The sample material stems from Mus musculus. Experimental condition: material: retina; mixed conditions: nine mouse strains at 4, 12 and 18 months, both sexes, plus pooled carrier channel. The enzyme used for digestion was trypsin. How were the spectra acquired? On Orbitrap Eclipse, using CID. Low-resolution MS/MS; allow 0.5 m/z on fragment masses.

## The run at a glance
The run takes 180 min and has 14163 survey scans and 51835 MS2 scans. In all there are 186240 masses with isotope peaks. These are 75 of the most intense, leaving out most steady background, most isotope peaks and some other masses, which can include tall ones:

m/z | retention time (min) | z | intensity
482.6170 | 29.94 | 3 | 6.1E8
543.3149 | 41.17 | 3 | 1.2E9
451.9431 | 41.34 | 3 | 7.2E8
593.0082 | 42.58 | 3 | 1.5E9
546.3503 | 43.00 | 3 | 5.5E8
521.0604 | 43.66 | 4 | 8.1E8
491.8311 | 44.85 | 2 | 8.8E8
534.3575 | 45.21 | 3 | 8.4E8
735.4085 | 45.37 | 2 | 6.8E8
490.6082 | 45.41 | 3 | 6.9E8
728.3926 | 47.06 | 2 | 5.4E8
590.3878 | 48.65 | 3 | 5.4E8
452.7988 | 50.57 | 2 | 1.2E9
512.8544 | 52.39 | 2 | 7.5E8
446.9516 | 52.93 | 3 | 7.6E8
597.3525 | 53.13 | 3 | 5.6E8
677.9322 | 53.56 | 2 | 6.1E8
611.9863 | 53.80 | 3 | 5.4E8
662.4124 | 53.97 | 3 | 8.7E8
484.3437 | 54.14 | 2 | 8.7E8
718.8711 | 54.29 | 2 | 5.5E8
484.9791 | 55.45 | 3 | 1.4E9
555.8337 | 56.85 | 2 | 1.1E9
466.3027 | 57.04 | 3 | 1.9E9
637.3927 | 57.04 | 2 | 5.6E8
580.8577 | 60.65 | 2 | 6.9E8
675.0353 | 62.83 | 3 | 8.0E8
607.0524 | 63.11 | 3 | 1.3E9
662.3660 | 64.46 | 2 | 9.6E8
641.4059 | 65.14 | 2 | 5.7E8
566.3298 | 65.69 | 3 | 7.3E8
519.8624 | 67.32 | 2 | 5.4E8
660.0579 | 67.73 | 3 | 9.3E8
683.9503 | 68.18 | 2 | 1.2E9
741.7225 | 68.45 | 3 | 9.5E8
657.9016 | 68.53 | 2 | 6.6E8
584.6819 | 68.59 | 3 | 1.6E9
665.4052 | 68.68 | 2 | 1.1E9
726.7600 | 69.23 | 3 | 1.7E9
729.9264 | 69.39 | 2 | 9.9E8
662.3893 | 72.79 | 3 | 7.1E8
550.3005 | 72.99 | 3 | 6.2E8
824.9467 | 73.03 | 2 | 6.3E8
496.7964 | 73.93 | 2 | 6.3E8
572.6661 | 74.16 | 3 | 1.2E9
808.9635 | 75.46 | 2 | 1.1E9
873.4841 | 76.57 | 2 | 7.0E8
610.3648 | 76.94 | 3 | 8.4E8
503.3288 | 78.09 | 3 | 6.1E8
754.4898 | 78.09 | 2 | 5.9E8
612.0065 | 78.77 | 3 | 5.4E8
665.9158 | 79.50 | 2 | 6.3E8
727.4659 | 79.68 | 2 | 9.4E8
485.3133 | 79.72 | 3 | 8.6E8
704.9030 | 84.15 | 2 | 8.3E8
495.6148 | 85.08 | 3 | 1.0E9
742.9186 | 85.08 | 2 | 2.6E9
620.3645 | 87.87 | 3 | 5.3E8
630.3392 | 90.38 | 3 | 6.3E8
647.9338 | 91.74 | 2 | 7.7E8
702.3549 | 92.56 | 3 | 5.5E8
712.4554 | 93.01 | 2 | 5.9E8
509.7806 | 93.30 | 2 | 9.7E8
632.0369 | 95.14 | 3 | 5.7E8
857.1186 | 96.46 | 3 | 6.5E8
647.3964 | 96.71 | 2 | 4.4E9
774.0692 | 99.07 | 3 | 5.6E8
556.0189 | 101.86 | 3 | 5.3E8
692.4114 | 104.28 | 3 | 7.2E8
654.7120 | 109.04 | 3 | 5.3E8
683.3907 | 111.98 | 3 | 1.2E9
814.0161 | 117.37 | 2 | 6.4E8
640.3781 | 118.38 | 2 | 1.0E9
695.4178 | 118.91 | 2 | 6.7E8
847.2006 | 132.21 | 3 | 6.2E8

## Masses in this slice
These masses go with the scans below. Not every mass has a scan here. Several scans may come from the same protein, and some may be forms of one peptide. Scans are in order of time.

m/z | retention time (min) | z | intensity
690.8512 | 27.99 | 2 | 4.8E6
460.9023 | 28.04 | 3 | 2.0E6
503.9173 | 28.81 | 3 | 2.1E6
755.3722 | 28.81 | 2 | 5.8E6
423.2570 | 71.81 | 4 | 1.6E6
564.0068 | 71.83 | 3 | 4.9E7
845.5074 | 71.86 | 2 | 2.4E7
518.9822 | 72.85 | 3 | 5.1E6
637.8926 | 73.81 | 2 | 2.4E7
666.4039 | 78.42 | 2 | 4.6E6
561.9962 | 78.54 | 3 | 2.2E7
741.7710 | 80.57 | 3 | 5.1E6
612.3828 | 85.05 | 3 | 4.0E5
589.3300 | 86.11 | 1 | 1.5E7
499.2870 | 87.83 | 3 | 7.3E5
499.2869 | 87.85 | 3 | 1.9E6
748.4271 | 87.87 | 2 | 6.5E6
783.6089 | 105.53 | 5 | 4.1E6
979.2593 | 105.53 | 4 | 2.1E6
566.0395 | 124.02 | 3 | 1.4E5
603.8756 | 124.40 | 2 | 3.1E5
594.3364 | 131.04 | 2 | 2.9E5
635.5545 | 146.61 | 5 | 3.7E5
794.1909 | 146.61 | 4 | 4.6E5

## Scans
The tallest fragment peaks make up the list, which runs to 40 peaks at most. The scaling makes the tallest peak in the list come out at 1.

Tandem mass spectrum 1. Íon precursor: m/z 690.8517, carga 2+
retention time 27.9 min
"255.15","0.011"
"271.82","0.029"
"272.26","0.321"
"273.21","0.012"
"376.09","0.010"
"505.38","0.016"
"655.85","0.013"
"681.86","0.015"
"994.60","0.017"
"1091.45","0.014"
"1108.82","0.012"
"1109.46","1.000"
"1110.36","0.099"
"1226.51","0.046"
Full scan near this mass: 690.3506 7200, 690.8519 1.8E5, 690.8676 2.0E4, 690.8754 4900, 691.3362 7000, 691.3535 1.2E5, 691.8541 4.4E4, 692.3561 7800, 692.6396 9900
Best match: (tmtpro)-AEGTTTEDPR
ID confidence: fairly confident
Explained peaks: 272.26 -> y2 +PR; 505.38 -> b2 +(tmtpro)-AE; 994.60 -> b7; 1109.46 -> b8 +D; 1091.45 -> b8-H2O; 1110.36 -> b8 isotope

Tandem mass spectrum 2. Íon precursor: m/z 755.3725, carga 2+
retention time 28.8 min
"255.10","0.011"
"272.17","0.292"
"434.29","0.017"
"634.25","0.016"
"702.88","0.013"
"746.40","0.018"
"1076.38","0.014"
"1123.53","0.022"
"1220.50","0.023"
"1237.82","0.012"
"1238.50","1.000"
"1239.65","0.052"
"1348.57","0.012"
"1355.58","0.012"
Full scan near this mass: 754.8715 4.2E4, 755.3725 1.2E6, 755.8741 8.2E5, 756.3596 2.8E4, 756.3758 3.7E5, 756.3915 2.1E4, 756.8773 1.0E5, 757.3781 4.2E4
Against scan 1, this peptide measures about 129.04 Da heavier. Recurring here: that scan's y2. Moved by the same mass: that scan's b2 to 634.25 (b3 here), b7 to 1123.53 (b8 here), b8 to 1238.50 (b9 here).
Best match: (tmtpro)-EAEGTTTEDPR
ID confidence: fairly confident
Explained peaks: 272.17 -> y2 +PR; 434.29 -> b1 +(tmtpro)-E; 634.25 -> b3 +AE; 1123.53 -> b8; 1238.50 -> b9 +D; 255.10 -> y2-NH3; 1220.50 -> b9-H2O; 1239.65 -> b9 isotope

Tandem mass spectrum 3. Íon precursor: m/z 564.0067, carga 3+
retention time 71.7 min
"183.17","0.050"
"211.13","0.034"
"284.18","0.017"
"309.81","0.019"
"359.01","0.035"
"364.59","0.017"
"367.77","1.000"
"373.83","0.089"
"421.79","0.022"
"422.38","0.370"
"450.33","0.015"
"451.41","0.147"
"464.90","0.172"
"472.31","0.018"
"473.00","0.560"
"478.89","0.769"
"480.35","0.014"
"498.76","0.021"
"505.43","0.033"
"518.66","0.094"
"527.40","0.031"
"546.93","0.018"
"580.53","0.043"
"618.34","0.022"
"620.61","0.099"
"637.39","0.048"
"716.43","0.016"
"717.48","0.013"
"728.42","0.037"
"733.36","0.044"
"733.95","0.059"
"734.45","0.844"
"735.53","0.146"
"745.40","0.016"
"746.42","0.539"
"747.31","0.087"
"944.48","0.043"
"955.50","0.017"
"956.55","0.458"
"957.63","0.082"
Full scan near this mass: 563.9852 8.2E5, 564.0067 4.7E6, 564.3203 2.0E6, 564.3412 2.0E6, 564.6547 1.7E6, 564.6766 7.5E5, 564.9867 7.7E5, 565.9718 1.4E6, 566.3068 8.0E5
Best match: (tmtpro)-AELQPLPGEK(tmtpro)
ID confidence: confident
Explained peaks: 451.41 -> y1 +K(tmtpro); 580.53 -> y2 +E; 637.39 -> y3 +G; 734.45 -> y4 +P; 367.77 -> y4++; 944.48 -> y6 +PL; 473.00 -> y6++; 505.43 -> b2 +(tmtpro)-AE; 618.34 -> b3 +L; 746.42 -> b4 +Q; 373.83 -> b4++; 422.38 -> b5++ +P; 956.55 -> b6 +L; 478.89 -> b6++; 527.40 -> b7++ +P; 620.61 -> b9++ +GE; 728.42 -> b4-H2O; 518.66 -> b7-H2O++; 735.53 -> y4 isotope; 747.31 -> b4 isotope; 957.63 -> b6 isotope

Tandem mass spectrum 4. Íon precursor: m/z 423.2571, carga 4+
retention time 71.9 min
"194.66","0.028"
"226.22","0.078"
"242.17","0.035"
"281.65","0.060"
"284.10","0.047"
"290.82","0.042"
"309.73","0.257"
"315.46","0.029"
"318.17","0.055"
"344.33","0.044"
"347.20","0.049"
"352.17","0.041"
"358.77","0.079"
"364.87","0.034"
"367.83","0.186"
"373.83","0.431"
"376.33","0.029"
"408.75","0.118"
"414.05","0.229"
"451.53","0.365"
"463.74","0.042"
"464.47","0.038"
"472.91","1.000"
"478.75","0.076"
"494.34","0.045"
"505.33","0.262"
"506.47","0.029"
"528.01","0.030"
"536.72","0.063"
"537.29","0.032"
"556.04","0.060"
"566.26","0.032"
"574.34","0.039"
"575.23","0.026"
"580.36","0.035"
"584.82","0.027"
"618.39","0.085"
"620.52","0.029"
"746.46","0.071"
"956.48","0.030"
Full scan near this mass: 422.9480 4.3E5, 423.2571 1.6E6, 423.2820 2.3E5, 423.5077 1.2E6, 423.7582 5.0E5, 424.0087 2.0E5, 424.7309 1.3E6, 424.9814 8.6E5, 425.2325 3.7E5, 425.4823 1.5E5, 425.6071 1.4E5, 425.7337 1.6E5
The same neutral mass as scan 3, at another charge and at about the same time. Shared peaks include that scan's b3, b4, b4++, b6, y1, y2, y4++ and y6++.
Best match: (tmtpro)-AELQPLPGEK(tmtpro)
ID confidence: confident
Explained peaks: 451.53 -> y1 +K(tmtpro); 226.22 -> y1++; 580.36 -> y2 +E; 290.82 -> y2++; 367.83 -> y4++ +PG; 472.91 -> y6++ +PL; 376.33 -> b1 +(tmtpro)-A; 505.33 -> b2 +E; 618.39 -> b3 +L; 309.73 -> b3++; 746.46 -> b4 +Q; 373.83 -> b4++; 956.48 -> b6 +PL; 556.04 -> b8++ +PG; 506.47 -> b2 isotope

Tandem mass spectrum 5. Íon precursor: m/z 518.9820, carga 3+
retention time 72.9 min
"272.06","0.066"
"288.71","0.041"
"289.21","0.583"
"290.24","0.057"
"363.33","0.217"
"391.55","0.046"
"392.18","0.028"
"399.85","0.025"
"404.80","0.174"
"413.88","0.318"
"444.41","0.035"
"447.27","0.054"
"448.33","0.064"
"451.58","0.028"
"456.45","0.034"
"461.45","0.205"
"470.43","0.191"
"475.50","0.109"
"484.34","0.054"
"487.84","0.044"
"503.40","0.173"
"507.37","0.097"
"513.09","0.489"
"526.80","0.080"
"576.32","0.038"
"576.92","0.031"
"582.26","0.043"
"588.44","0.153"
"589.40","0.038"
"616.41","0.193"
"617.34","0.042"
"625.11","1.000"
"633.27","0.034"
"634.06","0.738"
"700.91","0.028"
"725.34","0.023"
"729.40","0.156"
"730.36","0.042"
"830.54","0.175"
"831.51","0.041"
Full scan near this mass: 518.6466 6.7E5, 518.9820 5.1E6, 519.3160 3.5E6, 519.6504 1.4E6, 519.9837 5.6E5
Best match: (tmtpro)-GIIHTLIVDNR
ID confidence: confident
Explained peaks: 289.21 -> y2 +NR; 503.40 -> y4 +VD; 616.41 -> y5 +I; 729.40 -> y6 +L; 830.54 -> y7 +T; 484.34 -> y8++ +H; 588.44 -> b3 +(tmtpro)-GII; 363.33 -> b4++ +H; 413.88 -> b5++ +T; 470.43 -> b6++ +L; 634.06 -> b9++ +IVD; 404.80 -> b5-H2O++; 461.45 -> b6-H2O++; 625.11 -> b9-H2O++; 475.50 -> b2 or y8-H2O++; 513.09 -> precursor-H2O+++; 589.40 -> b3 isotope; 617.34 -> y5 isotope; 730.36 -> y6 isotope; 831.51 -> y7 isotope

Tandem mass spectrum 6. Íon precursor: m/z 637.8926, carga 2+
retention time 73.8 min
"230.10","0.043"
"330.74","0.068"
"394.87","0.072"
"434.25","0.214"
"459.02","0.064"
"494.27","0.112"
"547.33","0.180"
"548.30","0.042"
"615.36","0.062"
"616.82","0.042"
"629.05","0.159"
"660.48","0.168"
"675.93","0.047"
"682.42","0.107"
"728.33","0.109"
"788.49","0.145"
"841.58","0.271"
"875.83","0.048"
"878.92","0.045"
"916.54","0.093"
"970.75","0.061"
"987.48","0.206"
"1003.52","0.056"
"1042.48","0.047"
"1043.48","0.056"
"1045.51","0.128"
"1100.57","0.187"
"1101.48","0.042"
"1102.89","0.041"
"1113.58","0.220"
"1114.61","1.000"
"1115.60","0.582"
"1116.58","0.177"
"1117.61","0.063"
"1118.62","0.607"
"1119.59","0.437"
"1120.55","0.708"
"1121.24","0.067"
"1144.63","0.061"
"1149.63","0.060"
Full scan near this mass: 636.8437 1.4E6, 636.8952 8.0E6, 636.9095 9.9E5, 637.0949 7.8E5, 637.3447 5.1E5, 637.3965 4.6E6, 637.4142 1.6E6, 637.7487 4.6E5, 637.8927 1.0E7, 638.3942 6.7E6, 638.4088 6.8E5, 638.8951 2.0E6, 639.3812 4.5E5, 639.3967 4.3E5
Best match: (tmtpro)-EILQQALR
ID confidence: confident
Explained peaks: 615.36 -> y5; 728.33 -> y6 +L; 841.58 -> y7 +I; 434.25 -> b1 +(tmtpro)-E; 547.33 -> b2 +I; 660.48 -> b3 +L; 788.49 -> b4 +Q; 916.54 -> b5 +Q; 987.48 -> b6 +A; 1100.57 -> b7 +L; 629.05 -> precursor-H2O++; 548.30 -> b2 isotope; 1101.48 -> b7 isotope

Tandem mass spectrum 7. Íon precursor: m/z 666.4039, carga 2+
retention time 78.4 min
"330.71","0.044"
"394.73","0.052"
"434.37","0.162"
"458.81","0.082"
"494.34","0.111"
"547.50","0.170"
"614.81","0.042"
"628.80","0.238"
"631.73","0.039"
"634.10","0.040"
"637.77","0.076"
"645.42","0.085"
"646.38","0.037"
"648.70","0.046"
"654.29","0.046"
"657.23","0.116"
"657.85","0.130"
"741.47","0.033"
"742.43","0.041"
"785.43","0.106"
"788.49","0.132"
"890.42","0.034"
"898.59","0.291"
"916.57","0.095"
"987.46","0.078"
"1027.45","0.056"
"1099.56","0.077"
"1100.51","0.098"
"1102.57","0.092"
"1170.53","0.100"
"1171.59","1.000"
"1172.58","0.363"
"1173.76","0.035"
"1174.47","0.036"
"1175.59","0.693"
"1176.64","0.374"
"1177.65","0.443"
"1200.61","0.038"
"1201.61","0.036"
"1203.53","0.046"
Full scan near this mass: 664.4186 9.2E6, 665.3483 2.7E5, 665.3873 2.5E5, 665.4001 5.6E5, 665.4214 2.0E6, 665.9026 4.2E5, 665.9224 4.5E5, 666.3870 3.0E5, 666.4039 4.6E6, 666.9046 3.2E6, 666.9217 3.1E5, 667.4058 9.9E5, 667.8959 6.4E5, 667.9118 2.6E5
Relative to scan 6, the neutral mass is about 57.02 Da heavier. The peaks in common include that scan's b1, b2, b4, b5, b6 and b7. Moved by the same mass: scan 6's y6 to 785.43 (y7 here), y7 to 898.59 (y8 here).
Best match: (tmtpro)-EILQQALRG
ID confidence: confident
Explained peaks: 785.43 -> y7; 898.59 -> y8 +I; 434.37 -> b1 +(tmtpro)-E; 547.50 -> b2 +I; 788.49 -> b4 +LQ; 916.57 -> b5 +Q; 987.46 -> b6 +A; 1100.51 -> b7 +L; 628.80 -> b8++ +R; 654.29 -> y6-H2O; 657.23 -> precursor-H2O++

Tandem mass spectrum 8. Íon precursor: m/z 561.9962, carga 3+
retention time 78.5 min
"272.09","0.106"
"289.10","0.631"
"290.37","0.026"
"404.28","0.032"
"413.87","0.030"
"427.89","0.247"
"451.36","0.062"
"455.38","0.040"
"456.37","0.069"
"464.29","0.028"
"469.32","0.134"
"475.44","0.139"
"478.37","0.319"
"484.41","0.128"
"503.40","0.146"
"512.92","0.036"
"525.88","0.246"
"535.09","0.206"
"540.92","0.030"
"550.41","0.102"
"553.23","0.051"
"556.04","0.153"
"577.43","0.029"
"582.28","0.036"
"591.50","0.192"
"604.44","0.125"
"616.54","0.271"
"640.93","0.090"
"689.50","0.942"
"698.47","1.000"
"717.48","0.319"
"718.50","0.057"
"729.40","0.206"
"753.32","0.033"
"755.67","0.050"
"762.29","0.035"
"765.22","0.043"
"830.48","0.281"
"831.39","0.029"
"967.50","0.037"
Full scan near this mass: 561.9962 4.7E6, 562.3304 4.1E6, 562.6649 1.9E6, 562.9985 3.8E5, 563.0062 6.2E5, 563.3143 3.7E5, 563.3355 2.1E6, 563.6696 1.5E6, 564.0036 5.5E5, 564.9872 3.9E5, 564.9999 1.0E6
Relative to scan 5, the neutral mass is about 129.04 Da heavier. Shared peaks include that scan's y2, y4, y5, y6, y7 and y8++. Shifted by that mass, divided by the ion's charge: scan 5's b3 to 717.48 (b4 here), b4++ to 427.89 (b5++ here), b5++ to 478.37 (b6++ here), b6++ to 535.09 (b7++ here), b9++ to 698.47 (b10++ here).
Best match: (tmtpro)-EGIIHTLIVDNR
ID confidence: confident
Explained peaks: 289.10 -> y2 +NR; 404.28 -> y3 +D; 503.40 -> y4 +V; 616.54 -> y5 +I; 729.40 -> y6 +L; 830.48 -> y7 +T; 967.50 -> y8 +H; 484.41 -> y8++; 540.92 -> y9++ +I; 604.44 -> b3 +(tmtpro)-EGI; 717.48 -> b4 +I; 427.89 -> b5++ +H; 478.37 -> b6++ +T; 535.09 -> b7++ +L; 591.50 -> b8++ +I; 640.93 -> b9++ +V; 698.47 -> b10++ +D; 755.67 -> b11++ +N; 272.09 -> y2-NH3; 475.44 -> y8-H2O++; 469.32 -> b6-H2O++; 525.88 -> b7-H2O++; 689.50 -> b10-H2O++ or a4; 556.04 -> precursor-H2O+++; 718.50 -> b4 isotope; 831.39 -> y7 isotope

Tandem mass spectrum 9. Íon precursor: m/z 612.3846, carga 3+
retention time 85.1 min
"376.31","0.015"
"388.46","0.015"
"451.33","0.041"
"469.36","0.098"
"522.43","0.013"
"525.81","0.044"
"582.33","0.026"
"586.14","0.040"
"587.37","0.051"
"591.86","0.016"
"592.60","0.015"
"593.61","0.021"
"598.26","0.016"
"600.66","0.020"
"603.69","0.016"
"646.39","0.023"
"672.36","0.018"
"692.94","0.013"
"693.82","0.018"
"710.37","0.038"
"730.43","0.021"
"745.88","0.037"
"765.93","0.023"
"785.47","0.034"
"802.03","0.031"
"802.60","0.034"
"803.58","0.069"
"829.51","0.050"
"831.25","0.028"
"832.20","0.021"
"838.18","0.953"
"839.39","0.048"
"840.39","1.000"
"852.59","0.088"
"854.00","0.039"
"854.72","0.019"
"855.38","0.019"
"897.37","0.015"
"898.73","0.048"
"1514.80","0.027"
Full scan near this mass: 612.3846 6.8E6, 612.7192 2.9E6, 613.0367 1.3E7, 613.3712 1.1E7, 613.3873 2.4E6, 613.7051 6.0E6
Best match: (tmtpro)-AK(tmtpro)EILQQALRG
ID confidence: fairly confident
Explained peaks: 672.36 -> y6; 785.47 -> y7 +L; 898.73 -> y8 +I; 730.43 -> y10++ +K(tmtpro)E; 376.31 -> b1 +(tmtpro)-A; 469.36 -> b3++ +K(tmtpro)E; 525.81 -> b4++ +I; 582.33 -> b5++ +L; 646.39 -> b6++ +Q; 710.37 -> b7++ +Q; 745.88 -> b8++ +A; 802.60 -> b9++ +L

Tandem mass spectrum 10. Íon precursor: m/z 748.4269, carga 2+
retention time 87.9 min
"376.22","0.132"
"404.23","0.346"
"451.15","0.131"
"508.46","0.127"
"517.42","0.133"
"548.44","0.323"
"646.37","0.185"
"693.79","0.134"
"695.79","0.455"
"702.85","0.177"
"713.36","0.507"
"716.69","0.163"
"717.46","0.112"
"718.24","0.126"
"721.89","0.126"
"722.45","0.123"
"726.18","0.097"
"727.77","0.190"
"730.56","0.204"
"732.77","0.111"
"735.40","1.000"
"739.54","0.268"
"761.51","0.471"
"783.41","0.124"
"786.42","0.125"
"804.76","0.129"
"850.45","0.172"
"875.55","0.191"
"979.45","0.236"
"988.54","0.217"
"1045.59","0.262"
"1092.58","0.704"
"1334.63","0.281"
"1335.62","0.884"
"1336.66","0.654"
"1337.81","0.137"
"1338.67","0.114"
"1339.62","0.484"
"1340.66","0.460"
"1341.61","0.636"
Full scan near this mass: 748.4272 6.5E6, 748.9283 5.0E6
Best match: (tmtpro)-VLEDNIGYLR
ID confidence: confident
Explained peaks: 451.15 -> y3 +YLR; 508.46 -> y4 +G; 735.40 -> y6 +NI; 850.45 -> y7 +D; 979.45 -> y8 +E; 1092.58 -> y9 +L; 404.23 -> b1 +(tmtpro)-V; 517.42 -> b2 +L; 646.37 -> b3 +E; 761.51 -> b4 +D; 875.55 -> b5 +N; 988.54 -> b6 +I; 1045.59 -> b7 +G; 376.22 -> a1; 739.54 -> precursor-H2O++

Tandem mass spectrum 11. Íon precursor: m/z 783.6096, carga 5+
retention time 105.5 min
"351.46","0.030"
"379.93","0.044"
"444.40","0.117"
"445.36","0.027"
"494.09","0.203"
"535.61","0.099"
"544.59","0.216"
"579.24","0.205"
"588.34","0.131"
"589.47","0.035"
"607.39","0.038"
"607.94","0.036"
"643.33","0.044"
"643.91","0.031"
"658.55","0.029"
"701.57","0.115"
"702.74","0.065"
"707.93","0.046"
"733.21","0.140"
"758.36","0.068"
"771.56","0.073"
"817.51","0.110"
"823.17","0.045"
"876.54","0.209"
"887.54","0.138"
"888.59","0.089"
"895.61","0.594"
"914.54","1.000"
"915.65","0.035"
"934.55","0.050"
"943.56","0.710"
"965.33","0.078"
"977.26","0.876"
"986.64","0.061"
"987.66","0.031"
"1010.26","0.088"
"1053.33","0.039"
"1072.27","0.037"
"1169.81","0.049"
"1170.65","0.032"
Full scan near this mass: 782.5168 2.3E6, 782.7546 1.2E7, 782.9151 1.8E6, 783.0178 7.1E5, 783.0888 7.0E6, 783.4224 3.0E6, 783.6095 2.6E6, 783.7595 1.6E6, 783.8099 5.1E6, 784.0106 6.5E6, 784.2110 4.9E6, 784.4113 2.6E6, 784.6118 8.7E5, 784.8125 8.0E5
Best match: (tmtpro)-ALVIGEVTSGGC(cam)QPPQTYHVDDTHLYITIPTAR
ID confidence: confident
Explained peaks: 444.40 -> y4; 658.55 -> y6 +TI; 771.56 -> y7 +I; 934.55 -> y8 +Y; 643.33 -> y11++ +THL; 1169.81 -> y20++; 914.54 -> y24+++; 943.56 -> y25+++ +S; 977.26 -> y26+++ +T; 1010.26 -> y27+++ +V; 588.34 -> b3 +(tmtpro)-ALV; 701.57 -> b4 +I; 887.54 -> b6 +GE; 986.64 -> b7 +V; 494.09 -> b7++; 544.59 -> b8++ +T; 876.54 -> y15++ or y22+++; 445.36 -> y4 isotope; 589.47 -> b3 isotope; 702.74 -> b4 isotope; 888.59 -> b6 isotope; 987.66 -> b7 isotope

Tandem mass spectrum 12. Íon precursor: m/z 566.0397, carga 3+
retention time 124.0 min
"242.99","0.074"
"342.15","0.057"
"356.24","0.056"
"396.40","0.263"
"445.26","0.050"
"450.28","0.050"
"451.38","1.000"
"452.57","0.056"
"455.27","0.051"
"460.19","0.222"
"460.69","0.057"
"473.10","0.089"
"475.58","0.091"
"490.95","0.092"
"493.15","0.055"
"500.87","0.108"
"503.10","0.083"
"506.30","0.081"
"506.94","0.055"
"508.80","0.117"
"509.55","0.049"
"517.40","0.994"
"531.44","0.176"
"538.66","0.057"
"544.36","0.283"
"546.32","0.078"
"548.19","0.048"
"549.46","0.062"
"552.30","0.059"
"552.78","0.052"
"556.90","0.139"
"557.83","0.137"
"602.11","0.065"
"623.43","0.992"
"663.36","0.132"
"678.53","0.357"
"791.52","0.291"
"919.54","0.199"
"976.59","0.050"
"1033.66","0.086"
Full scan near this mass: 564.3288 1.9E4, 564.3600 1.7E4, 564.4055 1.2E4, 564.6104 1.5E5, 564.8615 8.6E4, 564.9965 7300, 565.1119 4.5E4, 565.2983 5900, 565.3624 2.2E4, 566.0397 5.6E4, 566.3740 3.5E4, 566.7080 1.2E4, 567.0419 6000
Best match: (tmtpro)-LIFLQNVIK(tmtpro)
ID confidence: confident
Explained peaks: 451.38 -> y1 +K(tmtpro); 663.36 -> y3 +VI; 531.44 -> b2 +(tmtpro)-LI; 678.53 -> b3 +F; 791.52 -> b4 +L; 396.40 -> b4++; 919.54 -> b5 +Q; 460.19 -> b5++; 1033.66 -> b6 +N; 517.40 -> b6++; 623.43 -> b8++ +VI; 546.32 -> y2-H2O; 508.80 -> b6-H2O++ or b6-NH3++; 452.57 -> y1 isotope

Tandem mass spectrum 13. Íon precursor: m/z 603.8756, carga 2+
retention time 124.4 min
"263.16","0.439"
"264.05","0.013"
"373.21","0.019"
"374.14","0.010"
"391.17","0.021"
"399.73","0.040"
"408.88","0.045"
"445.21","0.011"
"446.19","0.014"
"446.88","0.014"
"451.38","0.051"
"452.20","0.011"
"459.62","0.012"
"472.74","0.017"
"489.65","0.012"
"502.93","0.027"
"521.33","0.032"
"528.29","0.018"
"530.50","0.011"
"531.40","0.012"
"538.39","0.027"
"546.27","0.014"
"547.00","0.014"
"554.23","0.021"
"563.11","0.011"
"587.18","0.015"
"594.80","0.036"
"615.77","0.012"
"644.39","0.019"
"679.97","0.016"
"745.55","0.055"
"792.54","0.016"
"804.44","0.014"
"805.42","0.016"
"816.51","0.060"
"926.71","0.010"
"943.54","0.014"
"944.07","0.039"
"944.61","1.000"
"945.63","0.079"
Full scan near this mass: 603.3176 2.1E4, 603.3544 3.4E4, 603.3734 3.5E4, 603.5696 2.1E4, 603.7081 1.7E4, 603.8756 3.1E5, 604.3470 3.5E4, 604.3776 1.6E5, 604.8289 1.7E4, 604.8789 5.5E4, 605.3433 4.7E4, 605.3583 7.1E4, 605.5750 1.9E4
Best match: (tmtpro)-IILTAQPF
ID confidence: confident
Explained peaks: 263.16 -> y2 +PF; 391.17 -> y3 +Q; 745.55 -> b4; 816.51 -> b5 +A; 944.61 -> b6 +Q; 594.80 -> precursor-H2O++; 945.63 -> b6 isotope

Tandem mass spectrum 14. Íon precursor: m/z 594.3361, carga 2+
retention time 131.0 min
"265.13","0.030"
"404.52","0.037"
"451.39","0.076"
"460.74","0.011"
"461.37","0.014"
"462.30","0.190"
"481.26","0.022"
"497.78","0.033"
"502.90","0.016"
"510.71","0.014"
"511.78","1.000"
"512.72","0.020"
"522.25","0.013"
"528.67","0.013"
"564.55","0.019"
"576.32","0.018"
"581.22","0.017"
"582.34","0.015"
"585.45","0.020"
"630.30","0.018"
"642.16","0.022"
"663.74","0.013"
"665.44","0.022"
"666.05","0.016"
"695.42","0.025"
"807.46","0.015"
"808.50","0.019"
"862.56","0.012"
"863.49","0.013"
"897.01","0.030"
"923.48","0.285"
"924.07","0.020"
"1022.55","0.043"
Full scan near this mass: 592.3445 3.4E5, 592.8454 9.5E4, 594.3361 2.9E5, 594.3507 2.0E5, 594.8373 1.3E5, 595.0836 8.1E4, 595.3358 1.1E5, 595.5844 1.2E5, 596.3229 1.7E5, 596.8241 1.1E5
Best match: (tmtpro)-LYNLDVF
ID confidence: confident
Explained peaks: 265.13 -> y2 +VF; 695.42 -> b3 +(tmtpro)-LYN; 808.50 -> b4 +L; 923.48 -> b5 +D; 1022.55 -> b6 +V; 585.45 -> precursor-H2O++

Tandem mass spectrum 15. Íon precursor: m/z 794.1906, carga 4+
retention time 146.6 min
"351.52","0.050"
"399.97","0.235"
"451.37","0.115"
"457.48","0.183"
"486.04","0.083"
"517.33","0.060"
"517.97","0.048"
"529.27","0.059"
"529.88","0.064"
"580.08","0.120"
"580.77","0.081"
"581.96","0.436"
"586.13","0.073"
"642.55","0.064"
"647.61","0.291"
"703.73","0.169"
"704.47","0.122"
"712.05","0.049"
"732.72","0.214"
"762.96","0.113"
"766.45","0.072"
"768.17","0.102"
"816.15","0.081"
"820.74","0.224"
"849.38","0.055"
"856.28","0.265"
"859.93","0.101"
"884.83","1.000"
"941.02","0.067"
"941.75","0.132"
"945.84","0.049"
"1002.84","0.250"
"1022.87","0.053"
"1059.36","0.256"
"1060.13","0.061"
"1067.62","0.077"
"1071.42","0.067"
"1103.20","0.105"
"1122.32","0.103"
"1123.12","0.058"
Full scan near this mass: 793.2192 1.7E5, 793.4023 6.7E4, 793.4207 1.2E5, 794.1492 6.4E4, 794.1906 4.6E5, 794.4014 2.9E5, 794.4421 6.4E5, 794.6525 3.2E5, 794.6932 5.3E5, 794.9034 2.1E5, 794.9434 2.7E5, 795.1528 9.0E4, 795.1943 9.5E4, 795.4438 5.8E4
Best match: (tmtpro)-VTSEGALAEMLGADLQILSGDPHLK(tmtpro)
ID confidence: confident
Explained peaks: 451.37 -> y1 +K(tmtpro); 351.52 -> y3++ +HL; 399.97 -> y4++ +P; 457.48 -> y5++ +D; 486.04 -> y6++ +G; 529.27 -> y7++ +S; 586.13 -> y8++ +L; 642.55 -> y9++ +I; 762.96 -> y11++ +LQ; 820.74 -> y12++ +D; 856.28 -> y13++ +A; 884.83 -> y14++ +G; 941.02 -> y15++ +L; 1071.42 -> y17++ +EM; 849.38 -> b6; 581.96 -> b9++ +LAE; 647.61 -> b10++ +M; 732.72 -> b12++ +LG; 768.17 -> b13++ +A; 1002.84 -> b17++; 1059.36 -> b18++ +L; 1122.32 -> b20-H2O++

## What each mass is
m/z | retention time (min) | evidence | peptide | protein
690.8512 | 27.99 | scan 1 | (tmtpro)-AEGTTTEDPR | Mgarp
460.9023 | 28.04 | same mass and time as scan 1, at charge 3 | (tmtpro)-AEGTTTEDPR | Mgarp
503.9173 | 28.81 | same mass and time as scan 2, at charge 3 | (tmtpro)-EAEGTTTEDPR | Mgarp
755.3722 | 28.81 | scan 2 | (tmtpro)-EAEGTTTEDPR | Mgarp
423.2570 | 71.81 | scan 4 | (tmtpro)-AELQPLPGEK(tmtpro) | Mgarp
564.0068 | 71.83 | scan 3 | (tmtpro)-AELQPLPGEK(tmtpro) | Mgarp
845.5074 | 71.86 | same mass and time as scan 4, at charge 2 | (tmtpro)-AELQPLPGEK(tmtpro) | Mgarp
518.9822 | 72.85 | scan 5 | (tmtpro)-GIIHTLIVDNR | Faim
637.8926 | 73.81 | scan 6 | (tmtpro)-EILQQALR | Rbp3
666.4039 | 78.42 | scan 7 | (tmtpro)-EILQQALRG | Rbp3
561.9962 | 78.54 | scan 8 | (tmtpro)-EGIIHTLIVDNR | Faim
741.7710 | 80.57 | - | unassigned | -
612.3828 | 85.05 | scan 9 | (tmtpro)-AK(tmtpro)EILQQALRG | Rbp3
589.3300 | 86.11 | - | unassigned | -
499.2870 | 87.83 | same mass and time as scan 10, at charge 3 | (tmtpro)-VLEDNIGYLR | Rbp3
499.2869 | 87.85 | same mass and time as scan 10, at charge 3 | (tmtpro)-VLEDNIGYLR | Rbp3
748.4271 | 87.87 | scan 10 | (tmtpro)-VLEDNIGYLR | Rbp3
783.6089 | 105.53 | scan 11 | (tmtpro)-ALVIGEVTSGGC(cam)QPPQTYHVDDTHLYITIPTAR | Rbp3
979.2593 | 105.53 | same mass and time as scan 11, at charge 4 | (tmtpro)-ALVIGEVTSGGC(cam)QPPQTYHVDDTHLYITIPTAR | Rbp3
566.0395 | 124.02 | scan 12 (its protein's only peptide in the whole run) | (tmtpro)-LIFLQNVIK(tmtpro) | Ints6 (rests on one peptide)
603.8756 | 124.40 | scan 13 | (tmtpro)-IILTAQPF | Ganab
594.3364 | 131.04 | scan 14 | (tmtpro)-LYNLDVF | Ganab
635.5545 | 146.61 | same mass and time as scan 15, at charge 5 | (tmtpro)-VTSEGALAEMLGADLQILSGDPHLK(tmtpro) | Rbp3
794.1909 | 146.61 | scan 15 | (tmtpro)-VTSEGALAEMLGADLQILSGDPHLK(tmtpro) | Rbp3

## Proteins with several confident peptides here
- Scans 1, 2, 3 and 4: 3 peptides of Protein MGARP (Mgarp, Q8VI64). These scans cover residues 87-96 and 232-242 of its 283 residues.
- Scans 5 and 8: 2 peptides of Fas apoptotic inhibitory molecule 1 (Faim, Q9WUD8). These scans cover residues 161-172 of its 179 residues.
- Scans 6, 7, 9, 10, 11 and 15: 6 peptides of Retinol-binding protein 3 (Rbp3, P49194). These scans cover residues 973-997, 1035-1044, 1162-1194 and 1224-1234 of its 1234 residues.
- Scans 13 and 14: 2 peptides of Neutral alpha-glucosidase AB (Ganab, Q8BHN3). These scans cover residues 149-156 and 279-285 of its 944 residues.